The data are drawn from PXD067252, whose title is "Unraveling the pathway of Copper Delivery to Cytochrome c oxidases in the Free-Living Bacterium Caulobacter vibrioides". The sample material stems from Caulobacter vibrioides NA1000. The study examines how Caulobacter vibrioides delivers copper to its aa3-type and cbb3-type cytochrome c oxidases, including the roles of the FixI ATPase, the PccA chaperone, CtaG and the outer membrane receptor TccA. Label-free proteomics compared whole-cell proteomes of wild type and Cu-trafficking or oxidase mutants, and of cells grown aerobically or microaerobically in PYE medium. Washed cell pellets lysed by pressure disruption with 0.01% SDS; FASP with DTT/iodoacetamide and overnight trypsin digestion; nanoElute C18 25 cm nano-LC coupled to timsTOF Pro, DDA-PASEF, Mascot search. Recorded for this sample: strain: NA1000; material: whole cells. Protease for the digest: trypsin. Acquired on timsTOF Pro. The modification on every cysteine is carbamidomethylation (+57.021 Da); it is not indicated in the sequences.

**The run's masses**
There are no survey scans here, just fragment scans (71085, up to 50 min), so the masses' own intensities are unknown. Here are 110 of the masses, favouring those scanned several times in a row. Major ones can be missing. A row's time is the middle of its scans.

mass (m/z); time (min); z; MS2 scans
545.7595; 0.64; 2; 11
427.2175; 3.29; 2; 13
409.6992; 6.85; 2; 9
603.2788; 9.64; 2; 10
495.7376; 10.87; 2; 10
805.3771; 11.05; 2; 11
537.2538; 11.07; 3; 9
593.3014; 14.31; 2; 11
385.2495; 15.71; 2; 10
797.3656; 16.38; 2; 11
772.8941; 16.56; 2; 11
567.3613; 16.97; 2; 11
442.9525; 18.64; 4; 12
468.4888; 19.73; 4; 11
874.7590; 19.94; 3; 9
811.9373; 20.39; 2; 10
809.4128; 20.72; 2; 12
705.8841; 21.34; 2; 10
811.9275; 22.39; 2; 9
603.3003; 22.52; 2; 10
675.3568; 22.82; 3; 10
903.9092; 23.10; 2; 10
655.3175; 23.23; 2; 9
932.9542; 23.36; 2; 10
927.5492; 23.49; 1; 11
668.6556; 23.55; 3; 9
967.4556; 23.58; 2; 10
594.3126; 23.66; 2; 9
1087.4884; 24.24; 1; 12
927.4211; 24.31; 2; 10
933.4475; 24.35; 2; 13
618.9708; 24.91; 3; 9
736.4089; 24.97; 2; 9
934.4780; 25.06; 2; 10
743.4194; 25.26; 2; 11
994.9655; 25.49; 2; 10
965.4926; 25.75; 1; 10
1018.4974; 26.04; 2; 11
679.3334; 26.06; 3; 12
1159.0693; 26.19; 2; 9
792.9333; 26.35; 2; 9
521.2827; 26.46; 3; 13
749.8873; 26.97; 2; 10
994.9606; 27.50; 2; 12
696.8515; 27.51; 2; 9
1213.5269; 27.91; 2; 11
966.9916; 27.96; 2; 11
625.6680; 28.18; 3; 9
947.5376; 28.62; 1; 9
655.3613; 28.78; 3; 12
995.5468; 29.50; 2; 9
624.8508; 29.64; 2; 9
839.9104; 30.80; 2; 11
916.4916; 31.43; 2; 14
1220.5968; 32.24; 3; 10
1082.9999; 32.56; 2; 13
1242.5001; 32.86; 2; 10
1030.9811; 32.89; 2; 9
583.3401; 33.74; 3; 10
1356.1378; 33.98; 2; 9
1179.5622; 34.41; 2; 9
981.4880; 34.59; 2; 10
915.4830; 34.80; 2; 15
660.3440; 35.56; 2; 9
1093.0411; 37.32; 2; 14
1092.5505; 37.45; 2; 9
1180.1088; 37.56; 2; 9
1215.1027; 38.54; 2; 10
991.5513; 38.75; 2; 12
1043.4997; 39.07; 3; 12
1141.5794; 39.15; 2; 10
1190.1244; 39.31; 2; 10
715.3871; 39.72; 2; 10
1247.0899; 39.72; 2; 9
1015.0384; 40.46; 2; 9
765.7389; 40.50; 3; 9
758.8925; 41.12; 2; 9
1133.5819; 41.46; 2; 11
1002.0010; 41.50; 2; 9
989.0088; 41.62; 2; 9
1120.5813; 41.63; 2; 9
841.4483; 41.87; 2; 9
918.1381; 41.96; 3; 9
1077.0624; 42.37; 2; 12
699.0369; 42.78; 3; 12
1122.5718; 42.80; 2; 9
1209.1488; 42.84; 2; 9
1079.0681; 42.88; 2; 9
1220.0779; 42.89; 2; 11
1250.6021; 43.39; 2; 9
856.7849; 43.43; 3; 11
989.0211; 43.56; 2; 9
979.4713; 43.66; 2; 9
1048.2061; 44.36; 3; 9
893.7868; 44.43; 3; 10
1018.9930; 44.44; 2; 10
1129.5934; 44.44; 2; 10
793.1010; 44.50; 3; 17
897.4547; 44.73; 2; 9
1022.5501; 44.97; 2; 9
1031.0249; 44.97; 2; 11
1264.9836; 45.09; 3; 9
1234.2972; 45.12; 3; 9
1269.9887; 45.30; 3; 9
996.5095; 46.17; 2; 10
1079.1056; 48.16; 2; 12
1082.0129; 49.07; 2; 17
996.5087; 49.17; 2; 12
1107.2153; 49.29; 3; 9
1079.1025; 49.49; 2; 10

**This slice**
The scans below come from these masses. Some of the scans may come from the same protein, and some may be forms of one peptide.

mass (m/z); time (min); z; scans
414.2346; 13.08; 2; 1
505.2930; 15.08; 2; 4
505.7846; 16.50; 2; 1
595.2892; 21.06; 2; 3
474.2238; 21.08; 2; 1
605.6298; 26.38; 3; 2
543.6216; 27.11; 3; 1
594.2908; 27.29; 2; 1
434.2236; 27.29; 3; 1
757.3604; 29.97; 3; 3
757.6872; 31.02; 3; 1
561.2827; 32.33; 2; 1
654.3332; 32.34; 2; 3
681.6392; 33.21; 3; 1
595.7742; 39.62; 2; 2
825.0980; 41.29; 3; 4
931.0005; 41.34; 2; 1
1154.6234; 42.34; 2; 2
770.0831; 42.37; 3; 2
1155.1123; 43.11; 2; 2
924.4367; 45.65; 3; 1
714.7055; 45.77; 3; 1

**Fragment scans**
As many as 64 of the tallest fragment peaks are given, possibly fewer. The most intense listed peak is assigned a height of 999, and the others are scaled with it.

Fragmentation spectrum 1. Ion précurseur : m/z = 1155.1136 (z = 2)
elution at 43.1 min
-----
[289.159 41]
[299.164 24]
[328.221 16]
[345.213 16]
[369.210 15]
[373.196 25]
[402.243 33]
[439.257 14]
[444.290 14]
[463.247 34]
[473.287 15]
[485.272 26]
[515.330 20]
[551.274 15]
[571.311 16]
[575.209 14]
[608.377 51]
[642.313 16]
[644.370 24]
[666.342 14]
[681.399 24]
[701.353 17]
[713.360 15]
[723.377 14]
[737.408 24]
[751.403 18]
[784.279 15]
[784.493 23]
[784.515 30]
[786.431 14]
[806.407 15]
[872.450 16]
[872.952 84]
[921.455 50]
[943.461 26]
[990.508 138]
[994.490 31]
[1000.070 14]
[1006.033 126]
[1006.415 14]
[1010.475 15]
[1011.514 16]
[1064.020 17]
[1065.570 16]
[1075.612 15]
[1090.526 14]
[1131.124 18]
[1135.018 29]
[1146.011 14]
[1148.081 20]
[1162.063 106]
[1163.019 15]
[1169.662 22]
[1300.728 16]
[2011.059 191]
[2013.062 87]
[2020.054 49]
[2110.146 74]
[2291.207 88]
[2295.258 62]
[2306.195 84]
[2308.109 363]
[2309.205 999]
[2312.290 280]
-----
Top candidate: QAVPLVQ[Deamidated]SDAPLVGTGMEAVVAR, leaning
From: DNA-directed RNA polymerase subunit beta (rpoB, B8GZW7), if the peptide is right
Fragment annotation:
mz,ion
444.290,y4
515.330,y5
644.370,y6
990.508,y10
2011.059,y20
1006.033,y20++
2110.146,y21
608.377,b6
737.408,b7
921.455,b9-H2O
1090.526,b11-NH3
2309.205,precursor

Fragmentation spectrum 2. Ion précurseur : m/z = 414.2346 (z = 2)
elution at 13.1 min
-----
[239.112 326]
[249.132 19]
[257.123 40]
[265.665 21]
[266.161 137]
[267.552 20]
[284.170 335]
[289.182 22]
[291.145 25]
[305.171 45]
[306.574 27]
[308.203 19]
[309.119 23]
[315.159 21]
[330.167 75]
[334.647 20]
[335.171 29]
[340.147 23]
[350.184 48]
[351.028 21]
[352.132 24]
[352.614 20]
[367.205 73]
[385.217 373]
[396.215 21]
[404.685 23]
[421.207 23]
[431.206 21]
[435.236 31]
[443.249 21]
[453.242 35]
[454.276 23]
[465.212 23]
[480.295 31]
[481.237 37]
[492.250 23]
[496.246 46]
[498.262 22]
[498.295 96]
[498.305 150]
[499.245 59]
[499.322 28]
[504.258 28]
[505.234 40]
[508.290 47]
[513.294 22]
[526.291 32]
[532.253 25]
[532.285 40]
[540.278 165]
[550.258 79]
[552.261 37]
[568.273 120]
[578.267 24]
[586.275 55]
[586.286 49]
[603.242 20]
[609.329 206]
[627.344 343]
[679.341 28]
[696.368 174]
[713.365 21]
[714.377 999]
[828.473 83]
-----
Top candidate: LSEITHK, confident
From: DNA-directed RNA polymerase subunit beta (rpoB, B8GZW7)
Fragment annotation:
mz,ion
284.170,y2
385.217,y3
498.305,y4
627.344,y5
714.377,y6
330.167,b3
443.249,b4
266.161,y2-H2O
367.205,y3-H2O
480.295,y4-H2O
609.329,y5-H2O
305.171,y5-H2O++
696.368,y6-H2O
526.291,b5-H2O
239.112,int. TH
481.237,int. EITH

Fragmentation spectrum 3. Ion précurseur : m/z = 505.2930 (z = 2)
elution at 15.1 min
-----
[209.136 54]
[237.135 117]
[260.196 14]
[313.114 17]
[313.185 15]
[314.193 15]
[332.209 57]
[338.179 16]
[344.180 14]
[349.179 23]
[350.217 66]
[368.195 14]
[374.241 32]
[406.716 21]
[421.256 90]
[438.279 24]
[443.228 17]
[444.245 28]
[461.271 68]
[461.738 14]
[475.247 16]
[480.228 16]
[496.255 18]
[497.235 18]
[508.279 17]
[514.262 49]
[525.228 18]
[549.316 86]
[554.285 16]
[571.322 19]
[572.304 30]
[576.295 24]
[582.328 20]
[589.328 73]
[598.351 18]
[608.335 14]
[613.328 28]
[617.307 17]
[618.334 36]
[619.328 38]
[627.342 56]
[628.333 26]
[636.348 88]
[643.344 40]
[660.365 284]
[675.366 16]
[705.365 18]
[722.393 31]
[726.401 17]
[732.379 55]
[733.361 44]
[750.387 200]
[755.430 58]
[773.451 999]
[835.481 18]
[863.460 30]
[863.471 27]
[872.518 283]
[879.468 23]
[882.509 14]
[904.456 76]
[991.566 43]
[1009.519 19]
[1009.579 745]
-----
Top candidate: HVIAQSNIK, confident
From: DNA-directed RNA polymerase subunit beta (rpoB, B8GZW7)
Fragment annotation:
mz,ion
260.196,y2
374.241,y3
461.271,y4
589.328,y5
660.365,y6
773.451,y7
872.518,y8
237.135,b2
350.217,b3
421.256,b4
549.316,b5
636.348,b6
750.387,b7
863.471,b8
444.245,y4-NH3
571.322,y5-H2O
572.304,y5-NH3
643.344,y6-NH3
755.430,y7-H2O
332.209,b3-H2O
618.334,b6-H2O
732.379,b7-H2O
733.361,b7-NH3
209.136,a2
722.393,a7
835.481,a8
1009.579,precursor
313.185,int. IAQ

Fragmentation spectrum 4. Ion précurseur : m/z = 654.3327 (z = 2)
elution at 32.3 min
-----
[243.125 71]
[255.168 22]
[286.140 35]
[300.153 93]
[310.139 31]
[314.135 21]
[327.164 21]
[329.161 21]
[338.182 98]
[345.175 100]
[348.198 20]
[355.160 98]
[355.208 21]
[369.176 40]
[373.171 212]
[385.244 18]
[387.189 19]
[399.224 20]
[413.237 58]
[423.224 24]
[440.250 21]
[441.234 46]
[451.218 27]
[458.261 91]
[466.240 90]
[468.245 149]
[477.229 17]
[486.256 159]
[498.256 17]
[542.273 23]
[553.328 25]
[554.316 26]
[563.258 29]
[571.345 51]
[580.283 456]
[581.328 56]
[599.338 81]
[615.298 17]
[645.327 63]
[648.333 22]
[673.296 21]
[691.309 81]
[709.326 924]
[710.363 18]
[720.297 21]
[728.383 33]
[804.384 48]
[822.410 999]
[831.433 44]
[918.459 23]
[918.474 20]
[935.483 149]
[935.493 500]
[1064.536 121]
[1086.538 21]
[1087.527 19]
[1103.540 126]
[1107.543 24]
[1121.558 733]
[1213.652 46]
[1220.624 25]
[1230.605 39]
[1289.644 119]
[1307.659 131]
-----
Top candidate: SVGELLENQYR, confident
From: DNA-directed RNA polymerase subunit beta (rpoB, B8GZW7)
Fragment annotation:
mz,ion
338.182,y2
466.240,y3
580.283,y4
709.326,y5
822.410,y6
935.493,y7
1064.536,y8
1121.558,y9
1220.624,y10
373.171,b4
486.256,b5
599.338,b6
728.383,b7
563.258,y4-NH3
691.309,y5-H2O
918.474,y7-NH3
1103.540,y9-H2O
581.328,b6-H2O
345.175,a4
458.261,a5
571.345,a6
645.327,precursor-H2O++
1307.659,precursor
286.140,int. VGE
300.153,int. GEL
399.224,int. VGEL
413.237,int. GELL

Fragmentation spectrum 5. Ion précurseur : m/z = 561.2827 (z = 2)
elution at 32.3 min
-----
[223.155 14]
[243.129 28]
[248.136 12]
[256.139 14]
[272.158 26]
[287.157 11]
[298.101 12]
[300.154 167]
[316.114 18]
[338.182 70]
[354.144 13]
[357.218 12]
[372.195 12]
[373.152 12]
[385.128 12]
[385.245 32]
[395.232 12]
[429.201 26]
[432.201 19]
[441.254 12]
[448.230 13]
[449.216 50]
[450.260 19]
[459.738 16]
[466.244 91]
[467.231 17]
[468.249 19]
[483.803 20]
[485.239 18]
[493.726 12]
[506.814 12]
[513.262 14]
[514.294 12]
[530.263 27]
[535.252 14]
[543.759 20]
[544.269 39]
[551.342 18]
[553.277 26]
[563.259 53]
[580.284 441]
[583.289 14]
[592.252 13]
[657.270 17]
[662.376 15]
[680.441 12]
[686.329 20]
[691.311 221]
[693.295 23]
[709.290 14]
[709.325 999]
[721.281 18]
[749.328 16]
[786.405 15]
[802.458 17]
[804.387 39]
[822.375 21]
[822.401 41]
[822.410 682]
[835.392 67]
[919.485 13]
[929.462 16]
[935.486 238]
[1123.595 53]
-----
Compared with scan 4, the neutral mass is about 186.10 Da lighter. The peaks in common include that scan's y2, y3, y4, y5, y6 and y7. Shifted by that mass: that scan's b5 to 300.154 (b3 here).
Top candidate: GELLENQYR, confident
From: DNA-directed RNA polymerase subunit beta (rpoB, B8GZW7)
Fragment annotation:
mz,ion
338.182,y2
466.244,y3
580.284,y4
709.325,y5
822.410,y6
935.486,y7
468.249,y7++
300.154,b3
448.230,y3-H2O
449.216,y3-NH3
563.259,y4-NH3
691.311,y5-H2O
459.738,y7-NH3++
395.232,b4-H2O
272.158,a3
485.239,int. LENQ

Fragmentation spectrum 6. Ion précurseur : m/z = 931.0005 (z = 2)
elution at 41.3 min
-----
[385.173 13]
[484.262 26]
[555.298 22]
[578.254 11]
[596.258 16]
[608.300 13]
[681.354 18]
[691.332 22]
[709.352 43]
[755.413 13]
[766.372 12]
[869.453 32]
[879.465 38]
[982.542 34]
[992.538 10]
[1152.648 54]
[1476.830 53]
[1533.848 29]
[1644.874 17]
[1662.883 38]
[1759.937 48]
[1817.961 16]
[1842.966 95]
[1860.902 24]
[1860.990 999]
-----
Top candidate: TPEGPNIGLINSLATHAR, confident
From: DNA-directed RNA polymerase subunit beta (rpoB, B8GZW7)
Fragment annotation:
mz,ion
484.262,y4
555.298,y5
755.413,y7
869.453,y8
982.542,y9
1152.648,y11
1476.830,y14
1533.848,y15
1662.883,y16
1759.937,y17
385.173,b4
596.258,b6
709.352,b7
766.372,b8
879.465,b9
992.538,b10
1644.874,y16-H2O
578.254,b6-H2O
691.332,b7-H2O
681.354,a7
1860.990,precursor
608.300,int. PEGPNI

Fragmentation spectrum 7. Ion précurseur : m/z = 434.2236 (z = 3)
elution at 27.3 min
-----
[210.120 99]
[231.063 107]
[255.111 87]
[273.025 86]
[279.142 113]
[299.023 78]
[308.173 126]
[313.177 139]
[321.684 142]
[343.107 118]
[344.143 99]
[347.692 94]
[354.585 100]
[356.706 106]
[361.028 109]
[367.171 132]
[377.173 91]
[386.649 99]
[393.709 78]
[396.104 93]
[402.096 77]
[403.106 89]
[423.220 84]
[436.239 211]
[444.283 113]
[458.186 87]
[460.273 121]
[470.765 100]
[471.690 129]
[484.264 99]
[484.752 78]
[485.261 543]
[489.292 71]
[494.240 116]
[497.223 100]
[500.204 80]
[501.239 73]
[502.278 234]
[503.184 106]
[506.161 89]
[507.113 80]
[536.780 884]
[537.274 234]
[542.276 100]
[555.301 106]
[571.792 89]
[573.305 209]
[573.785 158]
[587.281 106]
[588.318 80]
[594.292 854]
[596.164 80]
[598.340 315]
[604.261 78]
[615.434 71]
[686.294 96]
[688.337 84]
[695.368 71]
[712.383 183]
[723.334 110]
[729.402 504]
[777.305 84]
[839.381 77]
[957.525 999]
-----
Top candidate: IDDIDNLGNRR, confident
From: DNA-directed RNA polymerase subunit beta (rpoB, B8GZW7)
Fragment annotation:
mz,ion
502.278,y4
729.402,y6
957.525,y8
536.780,y9++
594.292,y10++
344.143,b3
686.294,b6
485.261,y4-NH3
598.340,y5-NH3
712.383,y6-NH3
839.381,b8-NH3
458.186,int. DIDN

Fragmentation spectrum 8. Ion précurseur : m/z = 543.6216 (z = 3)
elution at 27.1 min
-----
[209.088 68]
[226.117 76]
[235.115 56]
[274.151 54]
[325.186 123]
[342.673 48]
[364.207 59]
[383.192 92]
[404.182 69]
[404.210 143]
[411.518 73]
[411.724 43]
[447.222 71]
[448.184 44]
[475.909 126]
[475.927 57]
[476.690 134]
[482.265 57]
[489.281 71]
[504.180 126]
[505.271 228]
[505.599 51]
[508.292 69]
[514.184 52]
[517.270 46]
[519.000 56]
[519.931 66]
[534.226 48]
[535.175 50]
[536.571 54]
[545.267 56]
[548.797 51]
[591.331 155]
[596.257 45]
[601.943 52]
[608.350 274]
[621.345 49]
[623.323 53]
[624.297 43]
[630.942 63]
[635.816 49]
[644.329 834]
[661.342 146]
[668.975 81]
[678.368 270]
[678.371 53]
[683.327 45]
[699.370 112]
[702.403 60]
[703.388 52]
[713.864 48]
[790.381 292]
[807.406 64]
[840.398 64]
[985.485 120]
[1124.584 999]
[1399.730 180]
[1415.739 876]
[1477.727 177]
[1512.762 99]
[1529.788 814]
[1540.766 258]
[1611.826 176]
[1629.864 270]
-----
Top candidate: VNKYGFIESPYRR, confident
From: DNA-directed RNA polymerase subunit beta (rpoB, B8GZW7)
Fragment annotation:
mz,ion
591.331,y4
678.368,y5
807.406,y6
404.210,y6++
1124.584,y9
644.329,y10++
1415.739,y11
1529.788,y12
505.271,b4
411.724,b7++
661.342,y5-NH3
790.381,y6-NH3
635.816,y10-NH3++
699.370,y11-H2O++
1512.762,y12-NH3
325.186,b3-NH3
545.267,b5-NH3
447.222,int. GFIE

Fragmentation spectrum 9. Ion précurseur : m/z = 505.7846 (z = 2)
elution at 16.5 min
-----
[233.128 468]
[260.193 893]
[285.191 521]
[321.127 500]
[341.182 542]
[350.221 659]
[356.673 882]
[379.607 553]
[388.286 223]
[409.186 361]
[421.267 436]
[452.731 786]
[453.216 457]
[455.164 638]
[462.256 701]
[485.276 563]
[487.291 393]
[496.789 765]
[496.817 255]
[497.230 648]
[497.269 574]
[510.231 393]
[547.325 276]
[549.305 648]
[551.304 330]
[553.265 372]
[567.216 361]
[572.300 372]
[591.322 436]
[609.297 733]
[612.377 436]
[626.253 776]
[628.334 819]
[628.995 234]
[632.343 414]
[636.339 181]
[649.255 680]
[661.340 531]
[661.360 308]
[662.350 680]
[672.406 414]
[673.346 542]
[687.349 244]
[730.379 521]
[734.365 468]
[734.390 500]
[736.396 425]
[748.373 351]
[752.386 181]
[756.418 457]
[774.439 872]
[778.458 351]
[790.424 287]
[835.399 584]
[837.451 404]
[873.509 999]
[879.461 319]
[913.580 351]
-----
Relative to scan 3, this peptide measures about 0.98 Da heavier. Recurring here: scan 3's b3, b5, b6 and y2. Moved by the same mass: that scan's y4 to 462.256, y6 to 661.360, y7 to 774.439, y8 to 873.509.
Top candidate: HVIAQSN[Deamidated]IK, leaning or HVIAQ[Deamidated]SNIK, doubtful
Same sequence; the site is what is uncertain.
From: DNA-directed RNA polymerase subunit beta (rpoB, B8GZW7)
Fragment annotation (first sequence):
mz,ion
260.193,y2
462.256,y4
661.360,y6
774.439,y7
873.509,y8
350.221,b3
549.305,b5
636.339,b6
572.300,y5-H2O
756.418,y7-H2O
496.789,precursor-H2O++
497.269,precursor-NH3++

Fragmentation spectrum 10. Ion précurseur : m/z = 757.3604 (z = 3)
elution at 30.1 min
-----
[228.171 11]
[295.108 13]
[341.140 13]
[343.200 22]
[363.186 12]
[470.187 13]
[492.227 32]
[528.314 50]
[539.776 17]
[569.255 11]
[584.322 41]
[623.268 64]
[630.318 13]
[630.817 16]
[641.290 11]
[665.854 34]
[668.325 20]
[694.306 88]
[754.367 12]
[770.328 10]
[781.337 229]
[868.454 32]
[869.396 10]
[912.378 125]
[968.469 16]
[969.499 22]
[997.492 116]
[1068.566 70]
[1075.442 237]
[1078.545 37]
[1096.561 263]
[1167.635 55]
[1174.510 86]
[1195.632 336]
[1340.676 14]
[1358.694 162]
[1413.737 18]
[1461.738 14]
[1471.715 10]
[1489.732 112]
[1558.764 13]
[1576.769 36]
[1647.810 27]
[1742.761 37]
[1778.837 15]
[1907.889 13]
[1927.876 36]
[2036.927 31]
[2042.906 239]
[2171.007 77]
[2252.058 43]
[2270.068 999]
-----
Top candidate: VKDGKPQDEVVYMSAMEESK, confident
From: DNA-directed RNA polymerase subunit beta (rpoB, B8GZW7)
Fragment annotation:
mz,ion
363.186,y3
492.227,y4
623.268,y5
694.306,y6
781.337,y7
912.378,y8
1075.442,y9
1174.510,y10
1742.761,y15
1927.876,y17
2042.906,y18
2171.007,y19
228.171,b2
343.200,b3
528.314,b5
868.454,b8
997.492,b9
1096.561,b10
1195.632,b11
1358.694,b12
1489.732,b13
1576.769,b14
1647.810,b15
1778.837,b16
1907.889,b17
2036.927,b18
1078.545,b10-H2O
539.776,b10-H2O++
1340.676,b12-H2O
1471.715,b13-H2O
1558.764,b14-H2O
969.499,a9
1068.566,a10
1167.635,a11
1461.738,a13
2270.068,precursor
470.187,int. PQDE
569.255,int. PQDEV
668.325,int. PQDEVV

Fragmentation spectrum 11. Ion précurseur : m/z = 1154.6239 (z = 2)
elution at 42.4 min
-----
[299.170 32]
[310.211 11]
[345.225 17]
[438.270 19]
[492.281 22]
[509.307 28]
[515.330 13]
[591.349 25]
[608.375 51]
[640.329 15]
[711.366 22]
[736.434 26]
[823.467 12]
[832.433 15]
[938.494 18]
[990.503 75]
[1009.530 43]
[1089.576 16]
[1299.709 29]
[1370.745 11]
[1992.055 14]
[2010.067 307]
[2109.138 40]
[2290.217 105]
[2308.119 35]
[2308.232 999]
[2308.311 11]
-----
Top candidate: QAVPLVQSDAPLVGTGMEAVVAR, confident
From: DNA-directed RNA polymerase subunit beta (rpoB, B8GZW7)
Fragment annotation:
mz,ion
345.225,y3
515.330,y5
832.433,y8
990.503,y10
1089.576,y11
1299.709,y13
1370.745,y14
2010.067,y20
2109.138,y21
299.170,b3
509.307,b5
608.375,b6
736.434,b7
823.467,b8
938.494,b9
1009.530,b10
1992.055,y20-H2O
492.281,b5-NH3
591.349,b6-NH3
2308.232,precursor
310.211,int. VPL
438.270,int. PLVQ
640.329,int. PLVQSD

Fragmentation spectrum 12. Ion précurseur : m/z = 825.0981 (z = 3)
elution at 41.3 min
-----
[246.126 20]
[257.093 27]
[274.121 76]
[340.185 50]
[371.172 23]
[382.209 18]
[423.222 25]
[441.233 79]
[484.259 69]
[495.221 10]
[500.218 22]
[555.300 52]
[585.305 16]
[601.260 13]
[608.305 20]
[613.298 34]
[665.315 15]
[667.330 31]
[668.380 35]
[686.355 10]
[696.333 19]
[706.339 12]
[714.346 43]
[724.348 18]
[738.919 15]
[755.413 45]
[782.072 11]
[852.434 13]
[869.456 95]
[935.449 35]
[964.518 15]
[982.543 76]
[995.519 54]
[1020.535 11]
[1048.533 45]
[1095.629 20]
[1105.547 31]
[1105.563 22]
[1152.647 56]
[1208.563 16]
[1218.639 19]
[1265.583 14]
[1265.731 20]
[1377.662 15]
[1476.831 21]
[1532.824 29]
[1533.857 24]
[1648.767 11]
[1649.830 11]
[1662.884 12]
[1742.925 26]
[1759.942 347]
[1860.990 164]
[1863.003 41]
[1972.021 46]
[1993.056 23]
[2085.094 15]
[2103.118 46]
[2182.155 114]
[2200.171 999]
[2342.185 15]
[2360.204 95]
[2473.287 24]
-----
Against scan 6, this peptide measures about 612.29 Da heavier. The peaks in common include scan 6's y7, y8, y9, y11, y14, y15, y16 and y17. Moved by the same mass: that scan's b6 to 1208.563 (b11 here).
Top candidate: ICPIETPEGPNIGLINSLATHAR, confident
From: DNA-directed RNA polymerase subunit beta (rpoB, B8GZW7)
Fragment annotation:
mz,ion
555.300,y5
668.380,y6
755.413,y7
869.456,y8
982.543,y9
1095.629,y10
1152.647,y11
1265.731,y12
1476.831,y14
738.919,y14++
1533.857,y15
1662.884,y16
1759.942,y17
1860.990,y18
995.519,y19++
2103.118,y20
2200.171,y21
2360.204,y22
274.121,b2
371.172,b3
484.259,b4
613.298,b5
714.346,b6
1208.563,b11
852.434,y8-NH3
964.518,y9-H2O
1742.925,y17-NH3
2085.094,y20-H2O
2182.155,y21-H2O
2342.185,y22-H2O
696.333,b6-H2O
1972.021,b19-H2O
1105.563,b21-H2O++
246.126,a2
585.305,a5
686.355,a6
2473.287,precursor
340.185,int. PIE
382.209,int. GPNI
441.233,int. PIET
495.221,int. PEGPN
500.218,int. CPIE
608.305,int. PEGPNI
667.330,int. PIETPE

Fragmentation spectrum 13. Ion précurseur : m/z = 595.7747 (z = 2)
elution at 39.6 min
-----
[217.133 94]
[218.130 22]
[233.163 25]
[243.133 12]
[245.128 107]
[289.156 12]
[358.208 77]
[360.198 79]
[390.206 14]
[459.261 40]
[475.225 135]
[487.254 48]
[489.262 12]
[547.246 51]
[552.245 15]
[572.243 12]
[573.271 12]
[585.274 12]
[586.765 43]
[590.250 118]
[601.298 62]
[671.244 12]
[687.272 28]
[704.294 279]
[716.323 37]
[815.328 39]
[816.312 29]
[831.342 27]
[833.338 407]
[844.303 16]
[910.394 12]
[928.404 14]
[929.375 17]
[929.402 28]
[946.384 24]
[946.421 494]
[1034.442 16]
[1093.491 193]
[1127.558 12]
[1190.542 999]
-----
Top candidate: PFLENDDANR, confident
From: DNA-directed RNA polymerase subunit beta (rpoB, B8GZW7)
Fragment annotation:
mz,ion
360.198,y3
475.225,y4
590.250,y5
704.294,y6
833.338,y7
946.421,y8
1093.491,y9
547.246,y9++
245.128,b2
358.208,b3
487.254,b4
601.298,b5
716.323,b6
831.342,b7
572.243,y5-H2O
687.272,y6-NH3
815.328,y7-H2O
816.312,y7-NH3
928.404,y8-H2O
929.402,y8-NH3
217.133,a2
459.261,a4
586.765,precursor-H2O++
1190.542,precursor
243.133,int. LE

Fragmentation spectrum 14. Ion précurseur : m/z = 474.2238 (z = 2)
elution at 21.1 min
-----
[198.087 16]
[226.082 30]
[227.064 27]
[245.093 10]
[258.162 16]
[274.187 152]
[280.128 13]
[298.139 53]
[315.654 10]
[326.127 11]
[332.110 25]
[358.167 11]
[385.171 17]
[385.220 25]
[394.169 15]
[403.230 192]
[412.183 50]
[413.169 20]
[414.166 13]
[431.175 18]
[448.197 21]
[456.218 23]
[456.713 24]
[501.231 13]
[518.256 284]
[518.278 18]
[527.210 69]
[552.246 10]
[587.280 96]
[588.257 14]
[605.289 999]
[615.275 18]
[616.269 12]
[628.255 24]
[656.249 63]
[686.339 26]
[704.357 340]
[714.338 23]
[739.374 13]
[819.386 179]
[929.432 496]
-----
Top candidate: QDVSDEVR, confident
From: DNA-directed RNA polymerase subunit beta (rpoB, B8GZW7)
Fragment annotation:
mz,ion
274.187,y2
403.230,y3
518.256,y4
605.289,y5
704.357,y6
819.386,y7
385.220,y3-H2O
501.231,y4-NH3
587.280,y5-H2O
588.257,y5-NH3
226.082,b2-H2O
227.064,b2-NH3
412.183,b4-H2O
413.169,b4-NH3
527.210,b5-H2O
656.249,b6-H2O
332.110,int. SDE
431.175,int. VSDE

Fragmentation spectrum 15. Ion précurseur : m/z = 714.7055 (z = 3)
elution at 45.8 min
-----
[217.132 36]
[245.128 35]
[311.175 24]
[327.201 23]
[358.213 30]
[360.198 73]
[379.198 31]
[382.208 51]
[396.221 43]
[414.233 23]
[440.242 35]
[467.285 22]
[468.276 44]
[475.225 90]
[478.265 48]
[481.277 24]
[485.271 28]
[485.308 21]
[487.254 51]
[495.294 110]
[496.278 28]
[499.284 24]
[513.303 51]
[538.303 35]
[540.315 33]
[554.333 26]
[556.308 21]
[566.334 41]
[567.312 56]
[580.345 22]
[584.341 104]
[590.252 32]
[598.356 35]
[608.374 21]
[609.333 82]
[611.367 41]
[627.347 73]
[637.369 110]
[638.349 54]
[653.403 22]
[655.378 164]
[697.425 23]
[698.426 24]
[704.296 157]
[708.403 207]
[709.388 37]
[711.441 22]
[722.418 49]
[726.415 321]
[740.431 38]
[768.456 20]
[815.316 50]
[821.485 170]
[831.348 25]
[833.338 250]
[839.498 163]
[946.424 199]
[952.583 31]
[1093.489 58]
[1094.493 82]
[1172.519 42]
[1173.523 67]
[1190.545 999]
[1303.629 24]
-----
Against scan 13, the neutral mass is about 951.56 Da heavier. The peaks in common include scan 13's y3, y4, y5, y6, y7, y8 and y9.
Top candidate: QVVSVAAALIPFLENDDANR, fairly confident
From: DNA-directed RNA polymerase subunit beta (rpoB, B8GZW7)
Fragment annotation:
mz,ion
360.198,y3
475.225,y4
590.252,y5
704.296,y6
833.338,y7
946.424,y8
1093.489,y9
1190.545,y10
1303.629,y11
327.201,b3
414.233,b4
513.303,b5
584.341,b6
655.378,b7
726.415,b8
839.498,b9
952.583,b10
1173.523,y10-NH3
396.221,b4-H2O
495.294,b5-H2O
496.278,b5-NH3
566.334,b6-H2O
567.312,b6-NH3
637.369,b7-H2O
638.349,b7-NH3
708.403,b8-H2O
709.388,b8-NH3
821.485,b9-H2O
485.308,a5
217.132,int. PF-CO
245.128,int. PF
358.213,int. IPF
487.254,int. PFLE

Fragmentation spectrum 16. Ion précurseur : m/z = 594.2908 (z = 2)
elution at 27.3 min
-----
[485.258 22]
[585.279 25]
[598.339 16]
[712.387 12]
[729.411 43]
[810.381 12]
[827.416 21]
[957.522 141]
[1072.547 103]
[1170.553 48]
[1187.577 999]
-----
Top candidate: DDIDNLGNRR, fairly confident
From: DNA-directed RNA polymerase subunit beta (rpoB, B8GZW7)
Fragment annotation:
mz,ion
729.411,y6
957.522,y8
1072.547,y9
485.258,y4-NH3
598.339,y5-NH3
712.387,y6-NH3
827.416,y7-NH3
585.279,precursor-H2O++
1187.577,precursor

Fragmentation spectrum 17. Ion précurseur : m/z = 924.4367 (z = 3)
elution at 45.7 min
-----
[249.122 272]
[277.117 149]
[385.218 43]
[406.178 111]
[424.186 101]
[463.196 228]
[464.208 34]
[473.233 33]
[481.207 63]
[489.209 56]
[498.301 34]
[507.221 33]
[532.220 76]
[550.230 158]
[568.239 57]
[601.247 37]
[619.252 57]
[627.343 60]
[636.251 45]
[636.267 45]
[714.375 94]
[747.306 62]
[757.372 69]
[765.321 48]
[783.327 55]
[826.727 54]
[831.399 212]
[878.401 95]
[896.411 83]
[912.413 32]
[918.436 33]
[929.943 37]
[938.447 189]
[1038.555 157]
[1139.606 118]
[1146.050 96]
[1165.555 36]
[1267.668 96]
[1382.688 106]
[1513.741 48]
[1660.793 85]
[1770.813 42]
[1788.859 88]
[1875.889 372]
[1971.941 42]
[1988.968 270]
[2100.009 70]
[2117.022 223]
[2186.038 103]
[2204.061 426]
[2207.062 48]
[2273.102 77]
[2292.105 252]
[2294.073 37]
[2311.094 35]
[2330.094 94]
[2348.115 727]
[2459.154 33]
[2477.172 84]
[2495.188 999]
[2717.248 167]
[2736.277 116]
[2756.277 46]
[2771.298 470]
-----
Relative to scan 2, this peptide measures about 1943.83 Da heavier. Shared peaks include scan 2's y3, y4, y5 and y6.
Top candidate: EFFGSSQLSQFMDQTNPLSEITHK, confident
From: DNA-directed RNA polymerase subunit beta (rpoB, B8GZW7)
Fragment annotation:
mz,ion
385.218,y3
498.301,y4
627.343,y5
714.375,y6
1038.555,y9
1139.606,y10
1267.668,y11
1382.688,y12
1513.741,y13
757.372,y13++
1660.793,y14
1788.859,y15
1875.889,y16
938.447,y16++
1988.968,y17
2117.022,y18
2204.061,y19
1146.050,y20++
2348.115,y21
2495.188,y22
277.117,b2
424.186,b3
481.207,b4
568.239,b5
783.327,b7
896.411,b8
929.943,y16-NH3++
1971.941,y17-NH3
2100.009,y18-NH3
2186.038,y19-H2O
2273.102,y20-H2O
2330.094,y21-H2O
1165.555,y21-H2O++
2477.172,y22-H2O
406.178,b3-H2O
463.196,b4-H2O
550.230,b5-H2O
765.321,b7-H2O
878.401,b8-H2O
249.122,a2
918.436,precursor-H2O+++
2771.298,precursor

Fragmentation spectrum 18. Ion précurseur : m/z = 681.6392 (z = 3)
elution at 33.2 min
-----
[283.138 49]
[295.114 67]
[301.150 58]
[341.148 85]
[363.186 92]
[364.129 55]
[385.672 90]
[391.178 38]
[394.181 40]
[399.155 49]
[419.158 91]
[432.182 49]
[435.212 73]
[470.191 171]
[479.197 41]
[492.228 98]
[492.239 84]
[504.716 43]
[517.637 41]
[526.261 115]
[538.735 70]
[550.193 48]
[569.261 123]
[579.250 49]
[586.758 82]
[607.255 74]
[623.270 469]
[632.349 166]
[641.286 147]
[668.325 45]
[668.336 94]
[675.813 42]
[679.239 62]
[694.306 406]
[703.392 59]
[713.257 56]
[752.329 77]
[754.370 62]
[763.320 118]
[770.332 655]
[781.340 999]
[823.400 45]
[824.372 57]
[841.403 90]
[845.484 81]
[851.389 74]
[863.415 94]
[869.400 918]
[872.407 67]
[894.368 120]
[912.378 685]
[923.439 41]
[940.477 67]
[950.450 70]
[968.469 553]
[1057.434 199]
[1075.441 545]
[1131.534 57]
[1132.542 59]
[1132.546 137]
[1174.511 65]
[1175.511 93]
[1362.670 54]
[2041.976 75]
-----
Relative to scan 10, the neutral mass is about 227.16 Da lighter. Recurring here: that scan's y3, y4, y5, y6, y7, y8, y9 and y10. Moved by the same mass: scan 10's b5 to 301.150 (b3 here), b8 to 641.286 (b6 here), b9 to 770.332 (b7 here), b10 to 869.400 (b8 here), b11 to 968.469 (b9 here).
Top candidate: DGKPQDEVVYMSAMEESK, confident
From: DNA-directed RNA polymerase subunit beta (rpoB, B8GZW7)
Fragment annotation:
mz,ion
363.186,y3
492.228,y4
623.270,y5
694.306,y6
781.340,y7
391.178,y7++
912.378,y8
1075.441,y9
1174.511,y10
301.150,b3
526.261,b5
641.286,b6
770.332,b7
385.672,b7++
869.400,b8
968.469,b9
1131.534,b10
763.320,y7-H2O
894.368,y8-H2O
1057.434,y9-H2O
579.250,y10-NH3++
283.138,b3-H2O
851.389,b8-H2O
950.450,b9-H2O
841.403,a8
940.477,a9
341.148,int. PQD
394.181,int. VYM
419.158,int. SAME
470.191,int. PQDE
668.325,int. PQDEVV
1132.542,b10 isotope
1175.511,y10 isotope

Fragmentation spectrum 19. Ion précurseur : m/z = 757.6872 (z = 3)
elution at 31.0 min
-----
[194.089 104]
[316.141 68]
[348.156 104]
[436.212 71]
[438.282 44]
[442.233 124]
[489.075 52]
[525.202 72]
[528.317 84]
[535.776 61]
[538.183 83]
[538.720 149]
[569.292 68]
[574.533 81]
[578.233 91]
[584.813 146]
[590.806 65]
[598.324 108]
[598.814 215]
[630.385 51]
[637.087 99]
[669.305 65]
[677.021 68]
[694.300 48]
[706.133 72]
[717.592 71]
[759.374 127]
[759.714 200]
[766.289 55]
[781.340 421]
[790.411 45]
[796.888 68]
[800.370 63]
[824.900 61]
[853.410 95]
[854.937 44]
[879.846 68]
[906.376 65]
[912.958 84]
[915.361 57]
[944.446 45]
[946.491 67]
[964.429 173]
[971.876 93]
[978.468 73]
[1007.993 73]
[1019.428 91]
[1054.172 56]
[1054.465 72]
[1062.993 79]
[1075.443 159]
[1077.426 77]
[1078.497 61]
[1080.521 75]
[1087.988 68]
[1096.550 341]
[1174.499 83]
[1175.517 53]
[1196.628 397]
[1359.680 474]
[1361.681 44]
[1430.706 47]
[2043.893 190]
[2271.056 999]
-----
Against scan 10, the neutral mass is about 0.98 Da heavier. Recurring here: that scan's b5, y6, y7, y9 and y10. Shifted by that mass: scan 10's b11 to 1196.628, b12 to 1359.680, y18 to 2043.893.
Top candidate: VKDGKPQ[Deamidated]DEVVYMSAMEESK, leaning
From: DNA-directed RNA polymerase subunit beta (rpoB, B8GZW7), if the peptide is right
Fragment annotation:
mz,ion
694.300,y6
781.340,y7
1075.443,y9
1174.499,y10
2043.893,y18
528.317,b5
1196.628,b11
598.814,b11++
1359.680,b12
824.900,b15++
1062.993,b19++
1080.521,b10-NH3
1054.465,b19-NH3++
2271.056,precursor

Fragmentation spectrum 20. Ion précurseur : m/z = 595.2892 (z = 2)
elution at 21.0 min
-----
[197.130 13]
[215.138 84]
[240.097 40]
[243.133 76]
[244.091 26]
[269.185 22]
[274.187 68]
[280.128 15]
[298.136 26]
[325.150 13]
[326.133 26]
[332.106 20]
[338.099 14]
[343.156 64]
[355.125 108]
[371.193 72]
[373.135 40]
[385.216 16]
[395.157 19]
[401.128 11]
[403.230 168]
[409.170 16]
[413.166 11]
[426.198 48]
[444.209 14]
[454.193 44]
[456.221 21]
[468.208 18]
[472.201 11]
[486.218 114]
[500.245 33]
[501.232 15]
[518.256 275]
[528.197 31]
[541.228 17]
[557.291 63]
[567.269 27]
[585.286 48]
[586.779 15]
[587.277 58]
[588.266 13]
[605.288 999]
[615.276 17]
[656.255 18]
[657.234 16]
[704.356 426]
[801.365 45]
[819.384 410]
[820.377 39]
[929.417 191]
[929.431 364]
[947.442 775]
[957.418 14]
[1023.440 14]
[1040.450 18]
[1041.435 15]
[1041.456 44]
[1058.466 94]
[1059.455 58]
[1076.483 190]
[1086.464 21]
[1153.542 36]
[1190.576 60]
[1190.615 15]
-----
Relative to scan 14, this peptide measures about 242.13 Da heavier. Shared peaks include scan 14's y2, y3, y4, y5, y6 and y7.
Top candidate: LEQDVSDEVR, confident
From: DNA-directed RNA polymerase subunit beta (rpoB, B8GZW7)
Fragment annotation:
mz,ion
274.187,y2
403.230,y3
518.256,y4
605.288,y5
704.356,y6
819.384,y7
947.442,y8
1076.483,y9
243.133,b2
371.193,b3
486.218,b4
585.286,b5
385.216,y3-H2O
500.245,y4-H2O
501.232,y4-NH3
587.277,y5-H2O
588.266,y5-NH3
929.431,y8-H2O
1058.466,y9-H2O
1059.455,y9-NH3
468.208,b4-H2O
215.138,a2
557.291,a5
586.779,precursor-NH3++
244.091,int. QD
332.106,int. SDE
355.125,int. EQD-H2O
373.135,int. EQD
472.201,int. EQDV

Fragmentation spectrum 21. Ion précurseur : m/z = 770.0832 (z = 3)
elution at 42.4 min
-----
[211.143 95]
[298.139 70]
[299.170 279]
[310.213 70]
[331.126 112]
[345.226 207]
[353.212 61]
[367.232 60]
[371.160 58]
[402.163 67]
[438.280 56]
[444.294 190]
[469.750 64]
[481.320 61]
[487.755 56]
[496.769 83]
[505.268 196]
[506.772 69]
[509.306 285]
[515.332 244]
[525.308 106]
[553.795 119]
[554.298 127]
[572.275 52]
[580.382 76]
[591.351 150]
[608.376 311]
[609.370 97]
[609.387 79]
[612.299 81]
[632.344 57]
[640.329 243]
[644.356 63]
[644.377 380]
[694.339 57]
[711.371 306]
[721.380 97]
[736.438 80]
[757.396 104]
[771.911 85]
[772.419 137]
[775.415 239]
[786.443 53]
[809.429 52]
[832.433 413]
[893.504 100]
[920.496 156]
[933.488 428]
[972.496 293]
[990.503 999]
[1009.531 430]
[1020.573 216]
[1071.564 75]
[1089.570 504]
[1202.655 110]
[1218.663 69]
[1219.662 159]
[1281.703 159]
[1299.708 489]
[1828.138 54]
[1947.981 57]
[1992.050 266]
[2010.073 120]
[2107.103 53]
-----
The same neutral mass as scan 11, in a different charge state and at about the same time. The peaks in common include that scan's b10, y3, y5, y8, y10, y11, y13 and y20.
Top candidate: QAVPLVQSDAPLVGTGMEAVVAR, confident
From: DNA-directed RNA polymerase subunit beta (rpoB, B8GZW7)
Fragment annotation:
mz,ion
345.226,y3
444.294,y4
515.332,y5
644.377,y6
775.415,y7
832.433,y8
933.488,y9
990.503,y10
1089.570,y11
1202.655,y12
1299.708,y13
2010.073,y20
299.170,b3
509.306,b5
608.376,b6
736.438,b7
1009.531,b10
1219.662,b12
757.396,y7-H2O
972.496,y10-H2O
1071.564,y11-H2O
1281.703,y13-H2O
1992.050,y20-H2O
591.351,b6-NH3
920.496,b9-H2O
580.382,a6
211.143,int. PL
310.213,int. VPL
331.126,int. QSD
367.232,int. PLVG
402.163,int. QSDA
640.329,int. PLVQSD

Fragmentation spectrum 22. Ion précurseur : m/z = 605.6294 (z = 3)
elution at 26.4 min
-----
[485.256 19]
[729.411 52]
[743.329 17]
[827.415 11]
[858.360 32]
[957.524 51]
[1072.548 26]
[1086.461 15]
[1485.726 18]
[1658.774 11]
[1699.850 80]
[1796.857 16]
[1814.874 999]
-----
Relative to scan 7, this peptide measures about 514.22 Da heavier. Shared peaks include that scan's y6 and y8. Shifted by that mass: that scan's b3 to 858.360 (b8 here).
Top candidate: DGRGEIDDIDNLGNRR, fairly confident
From: DNA-directed RNA polymerase subunit beta (rpoB, B8GZW7)
Fragment annotation:
mz,ion
729.411,y6
957.524,y8
1072.548,y9
1699.850,y15
743.329,b7
858.360,b8
1086.461,b10
485.256,y4-NH3
827.415,y7-NH3
1814.874,precursor

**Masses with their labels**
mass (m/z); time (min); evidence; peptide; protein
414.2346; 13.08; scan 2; LSEITHK; rpoB
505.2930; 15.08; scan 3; HVIAQSNIK; rpoB
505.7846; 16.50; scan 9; HVIAQSN[Deamidated]IK (site uncertain); rpoB
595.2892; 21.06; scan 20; LEQDVSDEVR; rpoB
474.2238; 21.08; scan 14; QDVSDEVR; rpoB
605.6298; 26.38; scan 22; DGRGEIDDIDNLGNRR; rpoB
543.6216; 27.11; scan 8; VNKYGFIESPYRR; rpoB
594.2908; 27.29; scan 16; DDIDNLGNRR; rpoB
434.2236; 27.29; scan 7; IDDIDNLGNRR; rpoB
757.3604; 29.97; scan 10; VKDGKPQDEVVYMSAMEESK; rpoB
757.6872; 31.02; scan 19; VKDGKPQ[Deamidated]DEVVYMSAMEESK (uncertain); rpoB, if the peptide is right
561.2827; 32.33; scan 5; GELLENQYR; rpoB
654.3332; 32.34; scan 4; SVGELLENQYR; rpoB
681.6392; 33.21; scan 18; DGKPQDEVVYMSAMEESK; rpoB
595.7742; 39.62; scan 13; PFLENDDANR; rpoB
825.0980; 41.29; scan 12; ICPIETPEGPNIGLINSLATHAR; rpoB
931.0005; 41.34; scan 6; TPEGPNIGLINSLATHAR; rpoB
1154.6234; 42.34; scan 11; QAVPLVQSDAPLVGTGMEAVVAR; rpoB
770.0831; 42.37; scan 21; QAVPLVQSDAPLVGTGMEAVVAR; rpoB
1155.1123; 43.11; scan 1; QAVPLVQ[Deamidated]SDAPLVGTGMEAVVAR (uncertain); rpoB, if the peptide is right
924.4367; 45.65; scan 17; EFFGSSQLSQFMDQTNPLSEITHK; rpoB
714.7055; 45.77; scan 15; QVVSVAAALIPFLENDDANR; rpoB

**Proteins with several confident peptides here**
- Scans 2, 3, 4, 5, 6, 7, 8, 9, 10, 11, 12, 13, 14, 15, 16, 17, 18, 20, 21 and 22: 18 peptides of DNA-directed RNA polymerase subunit beta (rpoB, B8GZW7). These scans cover residues 417-426, 445-460, 463-473, 512-535, 566-630, 666-685 and 695-717 of its 1356 residues. Scans 1 and 19 may belong here too.